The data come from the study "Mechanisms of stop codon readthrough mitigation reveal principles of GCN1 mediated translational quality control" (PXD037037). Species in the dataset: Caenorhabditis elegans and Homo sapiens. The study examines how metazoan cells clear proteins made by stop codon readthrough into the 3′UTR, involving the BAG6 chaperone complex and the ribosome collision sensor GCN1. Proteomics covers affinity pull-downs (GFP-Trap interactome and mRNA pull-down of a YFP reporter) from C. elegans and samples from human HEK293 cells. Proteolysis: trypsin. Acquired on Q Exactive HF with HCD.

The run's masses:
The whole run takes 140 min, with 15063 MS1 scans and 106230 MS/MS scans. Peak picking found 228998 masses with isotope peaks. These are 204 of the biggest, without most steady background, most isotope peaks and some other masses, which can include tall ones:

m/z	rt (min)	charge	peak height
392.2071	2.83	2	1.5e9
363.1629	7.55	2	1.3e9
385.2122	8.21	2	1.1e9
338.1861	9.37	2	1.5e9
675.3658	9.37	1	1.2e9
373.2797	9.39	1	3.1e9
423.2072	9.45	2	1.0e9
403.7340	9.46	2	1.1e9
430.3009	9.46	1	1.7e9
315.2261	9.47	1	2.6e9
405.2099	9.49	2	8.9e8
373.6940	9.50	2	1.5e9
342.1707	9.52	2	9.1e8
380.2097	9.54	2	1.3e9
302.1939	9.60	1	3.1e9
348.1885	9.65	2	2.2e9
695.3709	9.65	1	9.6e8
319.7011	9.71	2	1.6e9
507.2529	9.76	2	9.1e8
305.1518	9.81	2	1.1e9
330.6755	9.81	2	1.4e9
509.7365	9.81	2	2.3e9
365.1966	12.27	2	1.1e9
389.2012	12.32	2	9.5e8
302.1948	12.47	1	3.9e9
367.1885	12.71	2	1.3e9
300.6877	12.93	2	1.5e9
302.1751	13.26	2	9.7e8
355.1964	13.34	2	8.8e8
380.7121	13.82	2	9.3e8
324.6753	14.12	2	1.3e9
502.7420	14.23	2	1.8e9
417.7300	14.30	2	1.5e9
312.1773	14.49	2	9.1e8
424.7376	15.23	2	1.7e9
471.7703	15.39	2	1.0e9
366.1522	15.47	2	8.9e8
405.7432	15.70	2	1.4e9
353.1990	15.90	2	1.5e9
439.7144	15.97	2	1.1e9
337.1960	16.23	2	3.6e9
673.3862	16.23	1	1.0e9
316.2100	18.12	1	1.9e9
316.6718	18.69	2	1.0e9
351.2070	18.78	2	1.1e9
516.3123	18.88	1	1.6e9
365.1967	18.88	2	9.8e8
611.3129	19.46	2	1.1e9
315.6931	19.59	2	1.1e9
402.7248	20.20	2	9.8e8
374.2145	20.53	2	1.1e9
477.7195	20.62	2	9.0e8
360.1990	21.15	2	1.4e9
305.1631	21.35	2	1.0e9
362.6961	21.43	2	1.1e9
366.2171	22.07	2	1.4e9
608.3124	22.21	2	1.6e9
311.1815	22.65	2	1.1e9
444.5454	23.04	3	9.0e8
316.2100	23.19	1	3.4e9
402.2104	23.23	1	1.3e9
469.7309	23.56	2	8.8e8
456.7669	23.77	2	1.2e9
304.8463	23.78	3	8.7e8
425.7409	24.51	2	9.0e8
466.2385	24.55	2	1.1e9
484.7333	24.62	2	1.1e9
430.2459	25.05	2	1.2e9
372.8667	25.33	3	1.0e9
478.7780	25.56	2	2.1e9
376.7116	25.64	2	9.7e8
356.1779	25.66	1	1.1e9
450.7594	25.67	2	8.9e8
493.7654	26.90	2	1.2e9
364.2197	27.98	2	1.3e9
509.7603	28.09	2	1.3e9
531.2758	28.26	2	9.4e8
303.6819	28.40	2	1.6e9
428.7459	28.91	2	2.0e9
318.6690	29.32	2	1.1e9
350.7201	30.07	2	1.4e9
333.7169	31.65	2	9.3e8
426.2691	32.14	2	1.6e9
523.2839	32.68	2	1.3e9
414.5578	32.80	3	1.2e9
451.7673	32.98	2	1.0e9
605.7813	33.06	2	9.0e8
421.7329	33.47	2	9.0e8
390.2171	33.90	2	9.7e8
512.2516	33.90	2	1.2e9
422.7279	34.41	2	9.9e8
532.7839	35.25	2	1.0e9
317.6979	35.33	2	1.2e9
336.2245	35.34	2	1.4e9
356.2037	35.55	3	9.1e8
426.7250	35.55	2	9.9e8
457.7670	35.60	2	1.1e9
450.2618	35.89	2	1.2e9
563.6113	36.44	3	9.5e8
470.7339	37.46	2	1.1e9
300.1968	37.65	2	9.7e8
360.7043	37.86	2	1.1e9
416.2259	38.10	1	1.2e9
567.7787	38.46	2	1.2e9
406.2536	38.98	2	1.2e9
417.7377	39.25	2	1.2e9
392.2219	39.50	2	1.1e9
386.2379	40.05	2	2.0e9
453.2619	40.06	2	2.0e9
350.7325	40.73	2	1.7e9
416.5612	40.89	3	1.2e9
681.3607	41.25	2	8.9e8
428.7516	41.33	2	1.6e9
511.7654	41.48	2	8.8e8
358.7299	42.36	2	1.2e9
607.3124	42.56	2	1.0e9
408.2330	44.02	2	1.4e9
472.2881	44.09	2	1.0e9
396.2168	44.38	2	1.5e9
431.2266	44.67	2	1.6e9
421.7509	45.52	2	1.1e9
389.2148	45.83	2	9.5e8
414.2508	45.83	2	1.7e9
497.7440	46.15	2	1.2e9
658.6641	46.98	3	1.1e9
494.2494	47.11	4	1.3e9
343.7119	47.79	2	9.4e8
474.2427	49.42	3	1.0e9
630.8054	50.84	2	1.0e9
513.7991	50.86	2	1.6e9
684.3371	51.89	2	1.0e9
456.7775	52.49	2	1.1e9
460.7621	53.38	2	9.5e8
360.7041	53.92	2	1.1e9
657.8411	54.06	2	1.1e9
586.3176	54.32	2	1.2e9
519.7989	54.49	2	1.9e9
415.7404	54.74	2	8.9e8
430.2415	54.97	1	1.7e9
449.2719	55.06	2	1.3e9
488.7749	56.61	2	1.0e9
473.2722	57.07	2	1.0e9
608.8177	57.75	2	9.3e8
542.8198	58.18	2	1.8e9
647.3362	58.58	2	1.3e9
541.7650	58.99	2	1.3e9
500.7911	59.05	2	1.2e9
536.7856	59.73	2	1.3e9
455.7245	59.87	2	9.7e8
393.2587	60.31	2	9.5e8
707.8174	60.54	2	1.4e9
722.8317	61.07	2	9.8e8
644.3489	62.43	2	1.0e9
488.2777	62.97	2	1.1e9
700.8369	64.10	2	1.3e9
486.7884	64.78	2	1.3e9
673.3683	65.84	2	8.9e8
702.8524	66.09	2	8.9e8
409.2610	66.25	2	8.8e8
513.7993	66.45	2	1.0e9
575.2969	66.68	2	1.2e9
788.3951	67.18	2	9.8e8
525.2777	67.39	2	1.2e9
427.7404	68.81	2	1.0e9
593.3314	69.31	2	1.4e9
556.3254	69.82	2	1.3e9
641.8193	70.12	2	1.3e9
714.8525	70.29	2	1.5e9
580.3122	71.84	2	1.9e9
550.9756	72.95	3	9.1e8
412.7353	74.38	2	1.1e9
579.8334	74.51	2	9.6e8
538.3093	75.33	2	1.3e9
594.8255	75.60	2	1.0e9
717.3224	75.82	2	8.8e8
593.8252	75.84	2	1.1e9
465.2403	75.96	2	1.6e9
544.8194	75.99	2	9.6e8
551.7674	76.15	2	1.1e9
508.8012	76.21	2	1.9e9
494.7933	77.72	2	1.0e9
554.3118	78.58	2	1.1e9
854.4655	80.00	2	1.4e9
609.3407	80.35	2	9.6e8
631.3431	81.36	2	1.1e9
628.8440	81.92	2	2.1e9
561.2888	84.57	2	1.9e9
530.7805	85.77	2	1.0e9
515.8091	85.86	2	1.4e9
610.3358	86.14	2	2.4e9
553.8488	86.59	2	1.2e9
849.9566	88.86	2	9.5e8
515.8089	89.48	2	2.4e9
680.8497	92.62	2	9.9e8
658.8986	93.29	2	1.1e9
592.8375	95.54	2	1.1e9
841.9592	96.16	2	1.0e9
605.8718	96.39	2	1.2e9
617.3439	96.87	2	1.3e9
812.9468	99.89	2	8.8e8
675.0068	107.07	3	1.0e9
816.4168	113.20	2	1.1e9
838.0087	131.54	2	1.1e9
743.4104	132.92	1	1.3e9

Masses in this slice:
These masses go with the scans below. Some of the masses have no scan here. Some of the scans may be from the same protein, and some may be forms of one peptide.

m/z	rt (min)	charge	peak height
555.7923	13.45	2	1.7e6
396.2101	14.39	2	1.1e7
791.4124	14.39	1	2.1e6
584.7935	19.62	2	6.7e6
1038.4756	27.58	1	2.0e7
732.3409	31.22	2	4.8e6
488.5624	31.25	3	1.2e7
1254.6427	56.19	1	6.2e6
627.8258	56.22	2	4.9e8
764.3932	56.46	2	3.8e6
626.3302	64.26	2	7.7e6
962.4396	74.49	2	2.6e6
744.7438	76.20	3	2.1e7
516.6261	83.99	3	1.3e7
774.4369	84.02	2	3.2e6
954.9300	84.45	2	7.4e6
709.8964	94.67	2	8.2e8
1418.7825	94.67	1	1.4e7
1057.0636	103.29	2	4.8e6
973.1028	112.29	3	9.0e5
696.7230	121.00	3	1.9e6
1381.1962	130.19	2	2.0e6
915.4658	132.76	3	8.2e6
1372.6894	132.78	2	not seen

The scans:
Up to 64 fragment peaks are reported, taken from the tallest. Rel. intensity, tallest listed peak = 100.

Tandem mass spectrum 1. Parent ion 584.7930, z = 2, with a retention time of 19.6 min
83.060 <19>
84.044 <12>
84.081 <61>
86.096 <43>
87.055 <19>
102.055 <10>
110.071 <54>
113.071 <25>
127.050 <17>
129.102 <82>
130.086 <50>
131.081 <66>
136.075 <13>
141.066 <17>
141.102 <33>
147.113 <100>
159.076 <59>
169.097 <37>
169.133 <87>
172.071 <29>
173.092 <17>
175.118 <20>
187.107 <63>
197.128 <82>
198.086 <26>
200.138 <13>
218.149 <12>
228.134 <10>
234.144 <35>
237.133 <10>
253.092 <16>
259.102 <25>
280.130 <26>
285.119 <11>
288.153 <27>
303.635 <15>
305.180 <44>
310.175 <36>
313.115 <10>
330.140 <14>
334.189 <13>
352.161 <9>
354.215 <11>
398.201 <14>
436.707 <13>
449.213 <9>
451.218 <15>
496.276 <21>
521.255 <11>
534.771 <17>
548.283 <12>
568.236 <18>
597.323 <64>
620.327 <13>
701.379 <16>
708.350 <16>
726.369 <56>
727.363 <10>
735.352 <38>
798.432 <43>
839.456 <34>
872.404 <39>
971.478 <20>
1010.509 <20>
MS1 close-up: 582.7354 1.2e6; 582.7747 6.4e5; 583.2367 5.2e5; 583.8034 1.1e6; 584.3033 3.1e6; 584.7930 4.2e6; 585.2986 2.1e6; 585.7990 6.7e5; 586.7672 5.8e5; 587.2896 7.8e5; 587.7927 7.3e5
Call: ASGNLETK(cm)YK
Confidence: 0.75
Source protein: Non-selective voltage-gated ion channel VDAC3 (VDAC3, Q9Y277, Homo sapiens), if the peptide is right
Explained peaks: imm(E-18) at 84.044, imm(K-17) at 84.081, imm(L/I) at 86.096, imm(N) at 87.055, imm(E) at 102.055, y1-18 at 129.102, y1-17 at 130.086, a2 at 131.081, imm(Y) at 136.075, b2-18 at 141.066, y1 at 147.113, b2 at 159.076, b3-18 at 198.086, int(SGN) at 259.102, y2 at 310.175, b4-17 at 313.115, b4 at 330.140, int(TK(cm)Y) at 451.218, y3 at 496.276, y4 at 597.323, y5-18 at 708.350, y5 at 726.369, y6 at 839.456, y8 at 1010.509

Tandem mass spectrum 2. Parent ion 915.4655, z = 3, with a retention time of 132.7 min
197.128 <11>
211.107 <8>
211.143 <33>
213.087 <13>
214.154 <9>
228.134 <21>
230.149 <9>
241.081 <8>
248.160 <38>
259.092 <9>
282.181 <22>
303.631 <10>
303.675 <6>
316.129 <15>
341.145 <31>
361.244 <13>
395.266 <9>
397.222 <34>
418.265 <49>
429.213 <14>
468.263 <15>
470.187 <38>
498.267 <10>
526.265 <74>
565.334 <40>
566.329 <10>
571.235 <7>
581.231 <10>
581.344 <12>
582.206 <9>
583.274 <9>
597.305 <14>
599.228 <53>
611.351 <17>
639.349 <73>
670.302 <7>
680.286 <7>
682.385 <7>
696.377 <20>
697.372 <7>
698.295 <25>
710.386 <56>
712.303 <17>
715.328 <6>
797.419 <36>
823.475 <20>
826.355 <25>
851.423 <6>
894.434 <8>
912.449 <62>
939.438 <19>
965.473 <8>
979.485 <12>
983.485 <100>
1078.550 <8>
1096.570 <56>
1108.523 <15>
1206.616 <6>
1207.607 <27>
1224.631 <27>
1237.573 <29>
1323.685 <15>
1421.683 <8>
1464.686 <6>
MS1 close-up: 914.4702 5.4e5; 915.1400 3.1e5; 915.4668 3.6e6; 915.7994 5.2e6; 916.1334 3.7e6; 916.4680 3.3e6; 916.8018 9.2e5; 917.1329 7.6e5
Call: AIPLWELPDQEEVQLADTMFGLTK
Confidence: 0.99
Source protein: Twinkle mtDNA helicase (TWNK, Q96RR1, Homo sapiens)
Explained peaks: int(IP) at 211.143, int(PD) at 213.087, int(VQ) at 228.134, y2-18 at 230.149, int(EE-18) at 241.081, y2 at 248.160, int(EE) at 259.092, b3 at 282.181, int(WE) at 316.129, int(PDQ) at 341.145, y3 at 361.244, b4 at 395.266, int(PLW) at 397.222, y4 at 418.265, int(LWE) at 429.213, int(PDQE) at 470.187, int(PLWE) at 526.265, y5 at 565.334, b5 at 581.344, int(PDQEE) at 599.228, int(PLWEL) at 639.349, y6 at 696.377, int(PDQEEV) at 698.295, b6 at 710.386, y7 at 797.419, b7 at 823.475, y8-18 at 894.434, y8 at 912.449, y9-18 at 965.473, y9 at 983.485, y10-18 at 1078.550, y10 at 1096.570, y11-18 at 1206.616, y11-17 at 1207.607, y11 at 1224.631, y12 at 1323.685, b12 at 1421.683

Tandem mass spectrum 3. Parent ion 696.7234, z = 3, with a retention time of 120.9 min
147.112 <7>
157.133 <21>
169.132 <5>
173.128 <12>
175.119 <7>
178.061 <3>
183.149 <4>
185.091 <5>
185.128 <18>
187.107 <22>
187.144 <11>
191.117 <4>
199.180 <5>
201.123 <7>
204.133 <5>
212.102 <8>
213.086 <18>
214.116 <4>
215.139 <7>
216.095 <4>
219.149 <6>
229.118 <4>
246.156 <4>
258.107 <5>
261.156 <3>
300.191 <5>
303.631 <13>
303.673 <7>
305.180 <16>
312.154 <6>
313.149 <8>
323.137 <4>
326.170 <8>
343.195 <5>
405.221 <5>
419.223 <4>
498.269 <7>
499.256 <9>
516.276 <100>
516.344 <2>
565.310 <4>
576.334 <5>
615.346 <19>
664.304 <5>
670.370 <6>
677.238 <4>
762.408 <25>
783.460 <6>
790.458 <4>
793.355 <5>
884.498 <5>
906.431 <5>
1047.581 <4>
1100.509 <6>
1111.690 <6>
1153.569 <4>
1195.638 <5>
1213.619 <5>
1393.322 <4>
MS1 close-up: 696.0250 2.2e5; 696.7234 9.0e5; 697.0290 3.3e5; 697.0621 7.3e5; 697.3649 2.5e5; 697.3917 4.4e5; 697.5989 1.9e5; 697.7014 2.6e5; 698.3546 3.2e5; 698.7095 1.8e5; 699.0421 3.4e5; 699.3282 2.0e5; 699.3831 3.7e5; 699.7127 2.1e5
Call: LAEGLK(cm)LTLDTIFVPNTGK
Confidence: 0.70
Source protein: Non-selective voltage-gated ion channel VDAC3 (VDAC3, Q9Y277, Homo sapiens), if the peptide is right
Explained peaks: y1 at 147.112, a2 at 157.133, b2 at 185.128, y2-17 at 187.107, int(LT-28) at 187.144, int(LD-28) at 201.123, y2 at 204.133, int(PN) at 212.102, int(LT) at 215.139, int(NT) at 216.095, int(LD) at 229.118, int(AEG) at 258.107, int(IF) at 261.156, int(LK(cm)) at 300.191, y3 at 305.180, int(PNT) at 313.149, y4 at 419.223, y5-18 at 498.269, y5-17 at 499.256, y5 at 516.276, y6 at 615.346, b6 at 670.370, y7 at 762.408, b7 at 783.460, b8 at 884.498, b11-18 at 1195.638

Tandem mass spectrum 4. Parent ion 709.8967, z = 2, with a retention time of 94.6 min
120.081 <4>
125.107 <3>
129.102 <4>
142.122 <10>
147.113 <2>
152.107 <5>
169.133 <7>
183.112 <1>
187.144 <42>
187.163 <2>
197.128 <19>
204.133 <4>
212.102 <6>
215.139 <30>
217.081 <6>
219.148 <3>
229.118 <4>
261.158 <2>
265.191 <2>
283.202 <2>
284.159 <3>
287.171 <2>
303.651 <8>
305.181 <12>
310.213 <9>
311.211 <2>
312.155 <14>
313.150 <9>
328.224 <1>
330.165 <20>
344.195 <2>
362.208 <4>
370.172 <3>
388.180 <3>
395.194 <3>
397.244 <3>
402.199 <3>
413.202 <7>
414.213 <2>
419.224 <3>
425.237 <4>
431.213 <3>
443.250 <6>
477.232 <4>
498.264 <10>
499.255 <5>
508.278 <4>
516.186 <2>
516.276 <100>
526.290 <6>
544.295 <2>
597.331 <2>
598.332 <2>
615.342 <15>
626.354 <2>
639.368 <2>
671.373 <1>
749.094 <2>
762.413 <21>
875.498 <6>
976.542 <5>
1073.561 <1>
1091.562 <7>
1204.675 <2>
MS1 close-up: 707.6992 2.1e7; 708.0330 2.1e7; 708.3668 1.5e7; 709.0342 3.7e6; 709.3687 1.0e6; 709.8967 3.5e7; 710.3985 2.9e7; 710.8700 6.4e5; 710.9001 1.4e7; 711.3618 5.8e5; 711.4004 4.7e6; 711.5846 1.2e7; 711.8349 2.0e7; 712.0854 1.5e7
Call: LTLDTIFVPNTGK
Confidence: 0.99
Source protein: Non-selective voltage-gated ion channel VDAC3 (VDAC3, Q9Y277, Homo sapiens)
Explained peaks: imm(F) at 120.081, y1-18 at 129.102, y1 at 147.113, a2 at 187.144, b2-18 at 197.128, y2 at 204.133, int(PN) at 212.102, b2 at 215.139, int(DT) at 217.081, int(LD) at 229.118, int(IF) at 261.158, y3-18 at 287.171, y3 at 305.181, b3-18 at 310.213, int(TLD-18) at 312.155, int(PNT) at 313.150, b3 at 328.224, int(TLD) at 330.165, int(FVP) at 344.195, int(TIF) at 362.208, int(PNTG) at 370.172, y4-17 at 402.199, y4 at 419.224, b4-18 at 425.237, int(TLDT) at 431.213, b4 at 443.250, int(DTIF) at 477.232, y5-18 at 498.264, y5-17 at 499.255, y5 at 516.276, b5-18 at 526.290, b5 at 544.295, y6-18 at 597.331, y6 at 615.342, b6-18 at 639.368, y7 at 762.413, y8 at 875.498, y9 at 976.542, y10-18 at 1073.561, y10 at 1091.562

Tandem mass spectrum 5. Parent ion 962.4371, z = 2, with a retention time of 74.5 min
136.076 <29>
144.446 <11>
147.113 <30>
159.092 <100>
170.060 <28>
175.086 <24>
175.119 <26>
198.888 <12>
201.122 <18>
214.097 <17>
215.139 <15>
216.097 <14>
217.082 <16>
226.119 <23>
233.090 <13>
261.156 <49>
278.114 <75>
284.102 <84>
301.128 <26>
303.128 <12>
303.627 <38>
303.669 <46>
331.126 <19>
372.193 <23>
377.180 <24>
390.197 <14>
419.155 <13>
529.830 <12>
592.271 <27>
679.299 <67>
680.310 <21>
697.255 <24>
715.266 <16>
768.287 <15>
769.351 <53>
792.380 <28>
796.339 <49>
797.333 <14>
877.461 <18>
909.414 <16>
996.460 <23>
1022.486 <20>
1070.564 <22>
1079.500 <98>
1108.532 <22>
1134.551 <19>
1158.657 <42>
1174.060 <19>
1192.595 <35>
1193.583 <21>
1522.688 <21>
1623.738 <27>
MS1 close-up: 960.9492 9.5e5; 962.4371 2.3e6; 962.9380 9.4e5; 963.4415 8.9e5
Call: WNTDNTLGTEISW(ox)ENK
Confidence: 0.90
Source protein: Non-selective voltage-gated ion channel VDAC3 (VDAC3, Q9Y277, Homo sapiens)
Explained peaks: y1 at 147.113, imm(W) at 159.092, int(IS) at 201.122, int(TL) at 215.139, int(NT) at 216.097, int(TD) at 217.082, y2 at 261.156, b2-17 at 284.102, b2 at 301.128, int(NTD) at 331.126, y3-18 at 372.193, y3 at 390.197, int(SW(ox)E) at 419.155, y4 at 592.271, y5 at 679.299, b6-17 at 715.266, y6 at 792.380, y8 at 1022.486, y9 at 1079.500, y10 at 1192.595, y13 at 1522.688, y14 at 1623.738

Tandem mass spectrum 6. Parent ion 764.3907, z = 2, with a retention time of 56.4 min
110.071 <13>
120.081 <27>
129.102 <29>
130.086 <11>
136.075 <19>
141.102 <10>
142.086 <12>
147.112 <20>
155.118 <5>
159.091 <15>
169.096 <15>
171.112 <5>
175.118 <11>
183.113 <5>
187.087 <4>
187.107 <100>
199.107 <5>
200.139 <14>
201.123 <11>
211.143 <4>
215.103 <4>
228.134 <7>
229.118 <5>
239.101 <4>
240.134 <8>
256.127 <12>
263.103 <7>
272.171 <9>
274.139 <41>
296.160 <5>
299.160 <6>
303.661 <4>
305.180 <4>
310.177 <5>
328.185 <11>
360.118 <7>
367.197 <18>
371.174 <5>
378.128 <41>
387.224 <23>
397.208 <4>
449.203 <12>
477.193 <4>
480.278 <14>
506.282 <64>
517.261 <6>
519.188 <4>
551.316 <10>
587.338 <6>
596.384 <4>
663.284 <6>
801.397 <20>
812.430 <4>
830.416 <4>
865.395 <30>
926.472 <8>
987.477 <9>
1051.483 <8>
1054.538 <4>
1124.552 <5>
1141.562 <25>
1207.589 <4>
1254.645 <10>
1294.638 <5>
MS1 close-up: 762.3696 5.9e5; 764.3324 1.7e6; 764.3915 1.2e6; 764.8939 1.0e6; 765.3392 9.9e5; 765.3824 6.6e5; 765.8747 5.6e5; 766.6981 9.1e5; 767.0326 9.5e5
Call: SK(cm)LSQNNFALGYK
Confidence: 0.75
Source protein: Non-selective voltage-gated ion channel VDAC3 (VDAC3, Q9Y277, Homo sapiens), if the peptide is right
Explained peaks: imm(F) at 120.081, y1-18 at 129.102, y1-17 at 130.086, imm(Y) at 136.075, y1 at 147.112, b2-18 at 256.127, b2 at 274.139, y2 at 310.177, y3 at 367.197, b3 at 387.224, y4 at 480.278, y5 at 551.316, y7 at 812.430, y8 at 926.472, y9 at 1054.538, y10 at 1141.562, y11 at 1254.645

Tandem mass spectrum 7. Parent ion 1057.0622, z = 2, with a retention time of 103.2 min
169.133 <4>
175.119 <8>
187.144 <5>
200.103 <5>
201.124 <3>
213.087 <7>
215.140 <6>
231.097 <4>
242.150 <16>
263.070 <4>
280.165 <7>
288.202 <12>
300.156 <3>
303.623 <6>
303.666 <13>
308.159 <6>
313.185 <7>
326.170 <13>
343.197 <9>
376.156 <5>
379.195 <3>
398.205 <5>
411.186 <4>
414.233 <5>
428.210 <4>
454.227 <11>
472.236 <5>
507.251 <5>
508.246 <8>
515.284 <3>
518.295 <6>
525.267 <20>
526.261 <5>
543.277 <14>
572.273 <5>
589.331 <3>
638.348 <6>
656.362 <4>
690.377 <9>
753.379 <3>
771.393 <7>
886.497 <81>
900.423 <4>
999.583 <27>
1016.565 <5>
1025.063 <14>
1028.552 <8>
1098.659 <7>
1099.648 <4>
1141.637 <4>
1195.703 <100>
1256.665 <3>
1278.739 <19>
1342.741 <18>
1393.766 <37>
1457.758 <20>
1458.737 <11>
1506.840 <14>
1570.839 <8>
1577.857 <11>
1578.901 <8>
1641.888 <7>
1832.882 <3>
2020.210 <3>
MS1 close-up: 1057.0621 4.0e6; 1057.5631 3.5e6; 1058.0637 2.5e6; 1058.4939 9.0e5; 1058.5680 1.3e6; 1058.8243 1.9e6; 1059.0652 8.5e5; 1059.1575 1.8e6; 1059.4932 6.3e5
Call: ETLQALDM(ox)PVLPVTATEIR
Confidence: 0.99
Source protein: Twinkle mtDNA helicase (TWNK, Q96RR1, Homo sapiens)
Explained peaks: y1 at 175.119, int(TL-28) at 187.144, int(QA) at 200.103, int(VT) at 201.124, b2-18 at 213.087, int(TL) at 215.140, b2 at 231.097, int(LQ) at 242.150, int(DM(ox)) at 263.070, y2 at 288.202, int(ALD) at 300.156, int(LQA) at 313.185, b3-18 at 326.170, int(TLQ) at 343.197, int(LDM(ox)) at 376.156, int(TLQA) at 414.233, b4-18 at 454.227, b4 at 472.236, a5 at 515.284, y4 at 518.295, b5-18 at 525.267, b5 at 543.277, y5 at 589.331, b6-18 at 638.348, b6 at 656.362, y6 at 690.377, b7-18 at 753.379, b7 at 771.393, y8 at 886.497, y9 at 999.583, prec-64^2+ at 1025.063, y10 at 1098.659, y11 at 1195.703, y12-64 at 1278.739, y12 at 1342.741, y13-64 at 1393.766, y13 at 1457.758, y14 at 1570.839, y15 at 1641.888

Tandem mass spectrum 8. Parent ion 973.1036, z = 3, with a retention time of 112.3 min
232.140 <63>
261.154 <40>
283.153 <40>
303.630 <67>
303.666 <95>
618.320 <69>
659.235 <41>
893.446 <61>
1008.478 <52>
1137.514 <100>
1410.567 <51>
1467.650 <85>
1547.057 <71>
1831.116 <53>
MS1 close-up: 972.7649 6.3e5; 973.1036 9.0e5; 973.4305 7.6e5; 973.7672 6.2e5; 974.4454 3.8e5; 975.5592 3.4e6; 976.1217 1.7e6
Call: TTGHFLC(cam)MTSLAEGSWEDFQASVEGR picked at isotope +1
Confidence: 0.60
Source protein: Twinkle mtDNA helicase (TWNK, Q96RR1, Homo sapiens), if the peptide is right
Explained peaks: y2 at 232.140, y6 at 618.320, y8 at 893.446, y9 at 1008.478, y10 at 1137.514, y13 at 1467.650

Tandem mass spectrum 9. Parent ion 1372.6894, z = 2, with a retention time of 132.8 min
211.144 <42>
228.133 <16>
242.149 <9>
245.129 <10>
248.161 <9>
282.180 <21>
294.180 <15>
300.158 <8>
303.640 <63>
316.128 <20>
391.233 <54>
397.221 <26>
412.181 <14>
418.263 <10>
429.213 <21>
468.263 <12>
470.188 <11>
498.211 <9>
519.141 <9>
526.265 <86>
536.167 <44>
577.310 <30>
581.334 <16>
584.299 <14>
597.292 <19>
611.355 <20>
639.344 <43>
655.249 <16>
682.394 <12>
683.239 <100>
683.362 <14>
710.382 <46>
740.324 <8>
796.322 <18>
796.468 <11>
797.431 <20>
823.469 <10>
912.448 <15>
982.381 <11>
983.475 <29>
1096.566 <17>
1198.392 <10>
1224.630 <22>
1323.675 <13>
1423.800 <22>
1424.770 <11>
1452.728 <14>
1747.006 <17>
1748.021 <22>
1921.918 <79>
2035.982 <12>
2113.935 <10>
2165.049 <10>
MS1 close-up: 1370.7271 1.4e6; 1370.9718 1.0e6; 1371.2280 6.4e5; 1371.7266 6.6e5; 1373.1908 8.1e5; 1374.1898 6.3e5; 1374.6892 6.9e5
The same neutral mass as scan 2, in a different charge state and at about the same time. The peaks in common include that scan's y2, y4, y7, y8, y9, y10, y11 and y12.
Call: AIPLWELPDQEEVQLADTMFGLTK
Confidence: 0.99
Source protein: Twinkle mtDNA helicase (TWNK, Q96RR1, Homo sapiens)
Explained peaks: y2 at 248.161, b3 at 282.180, int(PLW) at 397.221, y4 at 418.263, int(LWE) at 429.213, int(PDQE) at 470.188, int(PLWE) at 526.265, b5 at 581.334, int(PLWEL) at 639.344, a6 at 682.394, b6 at 710.382, y7 at 797.431, b7 at 823.469, y8 at 912.448, y9 at 983.475, y10 at 1096.566, y11 at 1224.630, y12 at 1323.675, y13 at 1452.728, y17 at 1921.918

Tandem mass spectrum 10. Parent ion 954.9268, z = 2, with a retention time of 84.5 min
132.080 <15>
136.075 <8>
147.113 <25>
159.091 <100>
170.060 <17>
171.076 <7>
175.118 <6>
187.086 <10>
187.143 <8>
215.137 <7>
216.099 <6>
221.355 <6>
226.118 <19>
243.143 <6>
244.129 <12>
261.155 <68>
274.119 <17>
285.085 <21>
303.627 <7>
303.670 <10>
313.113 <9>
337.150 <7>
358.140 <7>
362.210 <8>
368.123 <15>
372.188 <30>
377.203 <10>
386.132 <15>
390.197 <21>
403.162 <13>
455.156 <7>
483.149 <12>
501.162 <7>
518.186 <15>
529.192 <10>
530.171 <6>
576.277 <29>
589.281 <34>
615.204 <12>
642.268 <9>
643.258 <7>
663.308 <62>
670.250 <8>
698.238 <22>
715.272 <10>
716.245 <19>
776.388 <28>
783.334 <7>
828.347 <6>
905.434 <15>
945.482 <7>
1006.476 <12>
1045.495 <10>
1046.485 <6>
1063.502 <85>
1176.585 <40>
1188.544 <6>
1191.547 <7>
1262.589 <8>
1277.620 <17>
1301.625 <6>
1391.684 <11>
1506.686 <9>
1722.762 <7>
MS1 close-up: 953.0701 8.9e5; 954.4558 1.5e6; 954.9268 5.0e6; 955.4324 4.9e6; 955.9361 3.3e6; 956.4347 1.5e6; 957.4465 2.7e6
Relative to scan 5, this peptide measures about 15.02 Da lighter. Recurring here: scan 5's y1, y2 and y3.
Call: WN(deam)TDNTLGTEISWENK
Confidence: 0.99
Source protein: Non-selective voltage-gated ion channel VDAC3 (VDAC3, Q9Y277, Homo sapiens)
Explained peaks: y1 at 147.113, imm(W) at 159.091, int(TL-28) at 187.143, int(TL) at 215.137, int(NT) at 216.099, y2-18 at 243.143, y2-17 at 244.129, y2 at 261.155, a2 at 274.119, b2-17 at 285.085, y3-18 at 372.188, b3-17 at 386.132, y3 at 390.197, b3 at 403.162, b4-17 at 501.162, b4 at 518.186, y4 at 576.277, b5-17 at 615.204, y5 at 663.308, b6-18 at 715.272, b6-17 at 716.245, y6 at 776.388, b7-18 at 828.347, y7 at 905.434, y8 at 1006.476, y9-18 at 1045.495, y9-17 at 1046.485, y9 at 1063.502, y10 at 1176.585, y11 at 1277.620, y12 at 1391.684, y13 at 1506.686, y15 at 1722.762

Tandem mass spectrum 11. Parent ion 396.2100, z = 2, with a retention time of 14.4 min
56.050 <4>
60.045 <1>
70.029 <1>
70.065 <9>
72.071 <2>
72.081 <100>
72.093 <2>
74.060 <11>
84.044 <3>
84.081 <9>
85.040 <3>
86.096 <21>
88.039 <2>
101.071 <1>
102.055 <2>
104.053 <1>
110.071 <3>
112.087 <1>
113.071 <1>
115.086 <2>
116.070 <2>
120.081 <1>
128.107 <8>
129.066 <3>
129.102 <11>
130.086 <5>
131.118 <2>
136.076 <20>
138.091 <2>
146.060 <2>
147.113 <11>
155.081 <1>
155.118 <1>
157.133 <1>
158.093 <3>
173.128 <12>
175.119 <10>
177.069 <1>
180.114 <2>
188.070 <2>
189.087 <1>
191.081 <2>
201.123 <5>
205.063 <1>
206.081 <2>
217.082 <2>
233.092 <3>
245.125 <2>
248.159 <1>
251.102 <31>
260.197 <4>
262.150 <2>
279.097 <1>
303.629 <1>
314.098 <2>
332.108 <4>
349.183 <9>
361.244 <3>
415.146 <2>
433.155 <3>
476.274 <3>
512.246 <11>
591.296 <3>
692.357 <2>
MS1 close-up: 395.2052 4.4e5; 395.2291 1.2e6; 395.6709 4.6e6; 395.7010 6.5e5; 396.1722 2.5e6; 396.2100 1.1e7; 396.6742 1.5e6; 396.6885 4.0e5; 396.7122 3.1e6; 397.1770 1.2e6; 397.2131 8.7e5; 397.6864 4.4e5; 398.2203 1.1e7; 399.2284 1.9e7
Call: VTDDTLK
Confidence: 0.99
Source protein: Twinkle mtDNA helicase (TWNK, Q96RR1, Homo sapiens) (or a close relative)
Explained peaks: imm(V) at 72.081, imm(T) at 74.060, imm(K-17) at 84.081, imm(L/I) at 86.096, imm(D) at 88.039, y1-18 at 129.102, y1-17 at 130.086, y1 at 147.113, a2 at 173.128, int(TD-28) at 189.087, b2 at 201.123, int(TD) at 217.082, y2 at 260.197, int(TDD-18) at 314.098, int(TDD) at 332.108, y3 at 361.244, int(TDDT) at 433.155, y4 at 476.274, y5 at 591.296

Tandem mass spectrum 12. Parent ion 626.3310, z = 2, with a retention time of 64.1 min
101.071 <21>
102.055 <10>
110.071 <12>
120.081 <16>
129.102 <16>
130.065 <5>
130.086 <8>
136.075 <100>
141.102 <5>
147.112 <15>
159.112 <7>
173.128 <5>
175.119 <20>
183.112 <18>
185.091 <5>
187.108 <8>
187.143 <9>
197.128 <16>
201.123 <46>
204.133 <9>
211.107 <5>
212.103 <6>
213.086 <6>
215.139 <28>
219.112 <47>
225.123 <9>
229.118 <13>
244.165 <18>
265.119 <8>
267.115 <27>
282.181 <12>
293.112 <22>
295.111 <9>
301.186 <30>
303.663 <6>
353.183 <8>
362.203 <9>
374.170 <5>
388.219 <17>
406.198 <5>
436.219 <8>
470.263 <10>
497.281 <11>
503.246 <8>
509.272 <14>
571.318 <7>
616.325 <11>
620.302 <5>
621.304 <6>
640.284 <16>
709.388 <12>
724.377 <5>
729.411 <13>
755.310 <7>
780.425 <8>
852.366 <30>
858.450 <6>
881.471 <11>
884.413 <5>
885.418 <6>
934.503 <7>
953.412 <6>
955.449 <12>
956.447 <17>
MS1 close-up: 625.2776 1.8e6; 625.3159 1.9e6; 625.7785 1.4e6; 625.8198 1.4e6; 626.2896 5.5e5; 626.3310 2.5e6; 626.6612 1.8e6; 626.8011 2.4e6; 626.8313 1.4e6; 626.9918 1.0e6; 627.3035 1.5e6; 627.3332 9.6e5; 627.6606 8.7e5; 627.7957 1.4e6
Call: ELQTASIFGSAK
Confidence: 0.99
Source protein: Twinkle mtDNA helicase (TWNK, Q96RR1, Homo sapiens)
Explained peaks: imm(Q) at 101.071, a1 at 102.055, imm(F) at 120.081, y1-18 at 129.102, y1-17 at 130.086, y1 at 147.112, y2-17 at 201.123, a2 at 215.139, b2-18 at 225.123, b3-18 at 353.183, y4 at 362.203, y5 at 509.272, y7 at 709.388, y8 at 780.425, y9 at 881.471
Looks chimeric with: VSLTPDFSAC(cam)R (2+), giving y1 at 175.119, b2 at 187.108, y5 at 640.284, y6 at 755.310, y7 at 852.366, y8 at 953.412

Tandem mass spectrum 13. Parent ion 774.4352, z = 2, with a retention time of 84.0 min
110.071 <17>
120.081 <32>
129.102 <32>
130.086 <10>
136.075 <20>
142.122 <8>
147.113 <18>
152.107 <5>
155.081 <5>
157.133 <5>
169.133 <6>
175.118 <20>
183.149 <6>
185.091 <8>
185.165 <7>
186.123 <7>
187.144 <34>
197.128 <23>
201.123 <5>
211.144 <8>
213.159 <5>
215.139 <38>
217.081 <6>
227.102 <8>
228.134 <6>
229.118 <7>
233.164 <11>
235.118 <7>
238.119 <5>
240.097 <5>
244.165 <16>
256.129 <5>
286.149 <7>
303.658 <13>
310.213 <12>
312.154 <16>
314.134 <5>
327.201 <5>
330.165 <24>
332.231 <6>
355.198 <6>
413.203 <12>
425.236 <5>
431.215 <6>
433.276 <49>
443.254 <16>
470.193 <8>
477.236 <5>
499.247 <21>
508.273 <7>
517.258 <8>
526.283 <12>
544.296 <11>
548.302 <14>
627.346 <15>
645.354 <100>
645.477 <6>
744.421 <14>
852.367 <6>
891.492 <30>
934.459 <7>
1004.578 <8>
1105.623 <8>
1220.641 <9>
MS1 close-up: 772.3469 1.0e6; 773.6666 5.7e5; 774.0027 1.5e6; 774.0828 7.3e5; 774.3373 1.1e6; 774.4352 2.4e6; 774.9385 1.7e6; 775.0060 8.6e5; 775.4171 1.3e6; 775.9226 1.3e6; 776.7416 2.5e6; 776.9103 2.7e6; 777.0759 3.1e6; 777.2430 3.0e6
Relative to scan 4, the neutral mass is about 129.08 Da heavier. Recurring here: that scan's b2, b4, b5 and y1. Shifted by that mass: scan 4's y4 to 548.302 (y5 here), y5 to 645.354 (y6 here), y6 to 744.421 (y7 here), y7 to 891.492 (y8 here), y8 to 1004.578 (y9 here).
Call: LTLDTIFVPN(deam)TGKK
Confidence: 0.99
Source protein: Non-selective voltage-gated ion channel VDAC3 (VDAC3, Q9Y277, Homo sapiens)
Explained peaks: imm(F) at 120.081, y1-18 at 129.102, y1-17 at 130.086, y1 at 147.113, int(GK) at 186.123, a2 at 187.144, b2-18 at 197.128, int(LD-28) at 201.123, b2 at 215.139, int(DT) at 217.081, int(LD) at 229.118, b3-18 at 310.213, int(VPN(deam)) at 312.154, int(PN(deam)T) at 314.134, int(TLD) at 330.165, y3 at 332.231, int(VPN(deam)T) at 413.203, b4-18 at 425.236, int(TLDT) at 431.215, y4 at 433.276, b4 at 443.254, int(DTIF) at 477.236, int(PN(deam)TGK) at 499.247, b5-18 at 526.283, b5 at 544.296, y5 at 548.302, y6-18 at 627.346, y6 at 645.354, y7 at 744.421, y8 at 891.492, y9 at 1004.578, y10 at 1105.623, y11 at 1220.641

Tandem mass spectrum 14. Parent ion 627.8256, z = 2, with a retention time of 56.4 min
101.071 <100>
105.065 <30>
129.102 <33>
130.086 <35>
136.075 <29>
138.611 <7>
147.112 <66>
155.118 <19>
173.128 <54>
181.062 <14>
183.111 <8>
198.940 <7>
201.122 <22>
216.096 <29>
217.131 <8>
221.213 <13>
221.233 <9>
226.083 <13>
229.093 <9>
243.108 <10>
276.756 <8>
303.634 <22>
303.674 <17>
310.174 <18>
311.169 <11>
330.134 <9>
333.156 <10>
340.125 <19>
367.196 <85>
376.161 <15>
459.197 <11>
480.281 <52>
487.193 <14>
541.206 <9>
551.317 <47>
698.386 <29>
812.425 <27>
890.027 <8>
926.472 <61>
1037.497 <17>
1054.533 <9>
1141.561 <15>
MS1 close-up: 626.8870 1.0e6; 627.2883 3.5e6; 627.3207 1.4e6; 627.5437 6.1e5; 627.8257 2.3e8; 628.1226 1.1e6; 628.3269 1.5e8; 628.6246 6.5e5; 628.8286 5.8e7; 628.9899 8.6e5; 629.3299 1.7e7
Call: LSQNNFALGYK
Confidence: 0.99
Source protein: Non-selective voltage-gated ion channel VDAC3 (VDAC3, Q9Y277, Homo sapiens)
Explained peaks: imm(Q) at 101.071, y1-18 at 129.102, y1-17 at 130.086, imm(Y) at 136.075, y1 at 147.112, a2 at 173.128, b2-18 at 183.111, b2 at 201.122, int(SQ) at 216.096, int(NN) at 229.093, int(QN) at 243.108, y2 at 310.174, b3-18 at 311.169, int(NFA) at 333.156, y3 at 367.196, int(NNF) at 376.161, y4 at 480.281, y5 at 551.317, y6 at 698.386, y7 at 812.425, y8 at 926.472, y9-17 at 1037.497, y9 at 1054.533, y10 at 1141.561

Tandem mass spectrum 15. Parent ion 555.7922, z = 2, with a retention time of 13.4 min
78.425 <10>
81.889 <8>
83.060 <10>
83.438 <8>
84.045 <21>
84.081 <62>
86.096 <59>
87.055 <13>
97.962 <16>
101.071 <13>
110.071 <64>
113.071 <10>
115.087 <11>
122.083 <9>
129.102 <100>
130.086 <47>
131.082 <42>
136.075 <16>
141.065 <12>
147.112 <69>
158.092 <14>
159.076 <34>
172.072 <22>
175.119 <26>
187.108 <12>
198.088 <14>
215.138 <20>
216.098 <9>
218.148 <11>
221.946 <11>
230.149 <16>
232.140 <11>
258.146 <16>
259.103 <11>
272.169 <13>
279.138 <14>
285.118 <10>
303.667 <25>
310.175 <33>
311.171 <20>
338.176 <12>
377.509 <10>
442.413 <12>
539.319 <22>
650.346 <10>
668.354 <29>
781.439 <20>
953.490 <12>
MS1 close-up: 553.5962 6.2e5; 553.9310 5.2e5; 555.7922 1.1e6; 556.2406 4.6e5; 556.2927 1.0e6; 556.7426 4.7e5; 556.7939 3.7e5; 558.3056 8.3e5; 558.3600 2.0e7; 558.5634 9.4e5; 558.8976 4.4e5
Call: ASGNLETKYK
Confidence: 0.99
Source protein: Non-selective voltage-gated ion channel VDAC3 (VDAC3, Q9Y277, Homo sapiens)
Explained peaks: imm(E-18) at 84.045, imm(K-17) at 84.081, imm(L/I) at 86.096, imm(N) at 87.055, y1-18 at 129.102, y1-17 at 130.086, a2 at 131.082, imm(Y) at 136.075, b2-18 at 141.065, y1 at 147.112, b2 at 159.076, b3-18 at 198.088, b3 at 216.098, int(SGN) at 259.103, y2 at 310.175, y4 at 539.319, y5-18 at 650.346, y5 at 668.354, y6 at 781.439

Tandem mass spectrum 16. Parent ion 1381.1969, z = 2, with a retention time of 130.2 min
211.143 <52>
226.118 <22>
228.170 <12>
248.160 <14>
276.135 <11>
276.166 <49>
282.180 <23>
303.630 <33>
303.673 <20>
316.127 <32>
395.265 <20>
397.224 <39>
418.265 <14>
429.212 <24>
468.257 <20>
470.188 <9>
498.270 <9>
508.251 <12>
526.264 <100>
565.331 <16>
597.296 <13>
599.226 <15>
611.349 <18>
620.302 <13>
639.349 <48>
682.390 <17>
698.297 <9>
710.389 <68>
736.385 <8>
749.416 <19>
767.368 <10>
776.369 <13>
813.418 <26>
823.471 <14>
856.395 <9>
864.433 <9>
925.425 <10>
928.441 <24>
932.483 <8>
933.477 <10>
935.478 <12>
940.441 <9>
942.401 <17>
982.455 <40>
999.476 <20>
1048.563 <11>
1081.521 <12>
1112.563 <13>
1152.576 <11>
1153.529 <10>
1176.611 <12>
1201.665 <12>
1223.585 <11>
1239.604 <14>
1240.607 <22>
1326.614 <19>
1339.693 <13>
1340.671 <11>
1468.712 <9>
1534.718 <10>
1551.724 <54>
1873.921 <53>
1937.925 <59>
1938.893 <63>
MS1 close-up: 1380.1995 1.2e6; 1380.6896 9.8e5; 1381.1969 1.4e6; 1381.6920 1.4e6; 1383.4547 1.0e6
Call: AIPLWELPDQEEVQLADTM(ox)FGLTK picked at isotope +1
Confidence: 0.98
Source protein: Twinkle mtDNA helicase (TWNK, Q96RR1, Homo sapiens)
Explained peaks: y2 at 248.160, b3 at 282.180, b4 at 395.265, int(PLW) at 397.224, y4 at 418.265, int(LWE) at 429.212, int(PDQE) at 470.188, int(PLWE) at 526.264, y5 at 565.331, int(PDQEE) at 599.226, int(PLWEL) at 639.349, a6 at 682.390, int(PDQEEV) at 698.297, b6 at 710.389, y7-64 at 749.416, y7 at 813.418, b7 at 823.471, y8 at 928.441, y9-64 at 935.478, y9-17 at 982.455, y9 at 999.476, y10-64 at 1048.563, y19-18^2+ at 1081.521, y10 at 1112.563, y11-17 at 1223.585, y11 at 1240.607, y12 at 1339.693, y13 at 1468.712, y17-64 at 1873.921, y17 at 1937.925

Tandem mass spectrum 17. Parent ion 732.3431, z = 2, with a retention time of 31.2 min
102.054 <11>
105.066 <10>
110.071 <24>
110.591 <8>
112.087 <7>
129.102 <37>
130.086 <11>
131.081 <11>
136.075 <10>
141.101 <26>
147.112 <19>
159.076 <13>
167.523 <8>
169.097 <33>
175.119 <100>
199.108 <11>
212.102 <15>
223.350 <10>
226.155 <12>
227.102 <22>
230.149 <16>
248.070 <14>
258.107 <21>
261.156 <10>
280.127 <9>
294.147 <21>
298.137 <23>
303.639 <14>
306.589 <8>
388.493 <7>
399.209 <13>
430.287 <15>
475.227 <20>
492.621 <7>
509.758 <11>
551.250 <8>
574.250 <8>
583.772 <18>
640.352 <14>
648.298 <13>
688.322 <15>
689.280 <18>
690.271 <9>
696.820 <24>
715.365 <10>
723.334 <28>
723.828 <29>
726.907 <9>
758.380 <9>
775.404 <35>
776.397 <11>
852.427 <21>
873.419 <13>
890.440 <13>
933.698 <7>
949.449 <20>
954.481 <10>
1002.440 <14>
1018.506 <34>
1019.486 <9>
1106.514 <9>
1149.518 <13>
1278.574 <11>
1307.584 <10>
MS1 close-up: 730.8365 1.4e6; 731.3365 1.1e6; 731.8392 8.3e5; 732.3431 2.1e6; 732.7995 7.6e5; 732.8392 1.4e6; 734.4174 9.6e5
Call: APEFEDSEEVRR
Confidence: 0.99
Source protein: Twinkle mtDNA helicase (TWNK, Q96RR1, Homo sapiens)
Explained peaks: imm(E) at 102.054, imm(R-17) at 112.087, a2 at 141.101, b2 at 169.097, y1 at 175.119, int(PE-28) at 199.108, int(PE) at 227.102, b3-18 at 280.127, b3 at 298.137, y3 at 430.287, b5 at 574.250, y9^2+ at 583.772, y10^2+ at 648.298, y11-17^2+ at 688.322, b6 at 689.280, y11^2+ at 696.820, prec-18^2+ at 723.334, prec-17^2+ at 723.828, y6-17 at 758.380, y6 at 775.404, y7-17 at 873.419, y7 at 890.440, y8-17 at 1002.440, y8 at 1019.486, y9-17 at 1149.518, y10-17 at 1278.574

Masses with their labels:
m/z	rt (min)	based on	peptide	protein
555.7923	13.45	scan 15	ASGNLETKYK	VDAC3
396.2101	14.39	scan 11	VTDDTLK	TWNK (or a close relative)
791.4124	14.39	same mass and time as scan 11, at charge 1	VTDDTLK	TWNK (or a close relative)
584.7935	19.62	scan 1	ASGNLETK(cm)YK (uncertain)	VDAC3, if the peptide is right
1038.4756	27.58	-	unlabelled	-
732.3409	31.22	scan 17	APEFEDSEEVRR	TWNK
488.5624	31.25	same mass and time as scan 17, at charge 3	APEFEDSEEVRR	TWNK
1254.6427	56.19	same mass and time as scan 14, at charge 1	LSQNNFALGYK	VDAC3
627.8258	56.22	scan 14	LSQNNFALGYK	VDAC3
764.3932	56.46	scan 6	SK(cm)LSQNNFALGYK (uncertain)	VDAC3, if the peptide is right
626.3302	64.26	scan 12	ELQTASIFGSAK	TWNK
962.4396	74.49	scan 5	WNTDNTLGTEISW(ox)ENK	VDAC3
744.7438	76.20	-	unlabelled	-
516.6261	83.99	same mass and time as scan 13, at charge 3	LTLDTIFVPN(deam)TGKK	VDAC3
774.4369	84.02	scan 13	LTLDTIFVPN(deam)TGKK	VDAC3
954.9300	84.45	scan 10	WN(deam)TDNTLGTEISWENK	VDAC3
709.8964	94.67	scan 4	LTLDTIFVPNTGK	VDAC3
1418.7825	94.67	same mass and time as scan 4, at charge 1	LTLDTIFVPNTGK	VDAC3
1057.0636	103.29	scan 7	ETLQALDM(ox)PVLPVTATEIR	TWNK
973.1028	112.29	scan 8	TTGHFLC(cam)MTSLAEGSWEDFQASVEGR picked at isotope +1 (uncertain)	TWNK, if the peptide is right
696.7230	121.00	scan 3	LAEGLK(cm)LTLDTIFVPNTGK (uncertain)	VDAC3, if the peptide is right
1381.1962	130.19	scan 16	AIPLWELPDQEEVQLADTM(ox)FGLTK picked at isotope +1	TWNK
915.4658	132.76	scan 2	AIPLWELPDQEEVQLADTMFGLTK	TWNK
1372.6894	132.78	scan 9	AIPLWELPDQEEVQLADTMFGLTK	TWNK

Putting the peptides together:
- Scans 2, 7, 9, 11, 12, 16 and 17: 5 peptides of Twinkle mtDNA helicase (TWNK, Q96RR1, Homo sapiens). These scans cover residues 43-61, 145-156, 161-191 and 567-578 of its 684 residues. 1 of the peptides could also come from a close relative. Scan 8 may belong here too.
- Scans 4, 5, 10, 13, 14 and 15: 5 peptides of Non-selective voltage-gated ion channel VDAC3 (VDAC3, Q9Y277, Homo sapiens). These scans cover residues 54-63, 75-90, 97-110 and 164-174 of its 283 residues. Scans 1, 3 and 6 may belong here too.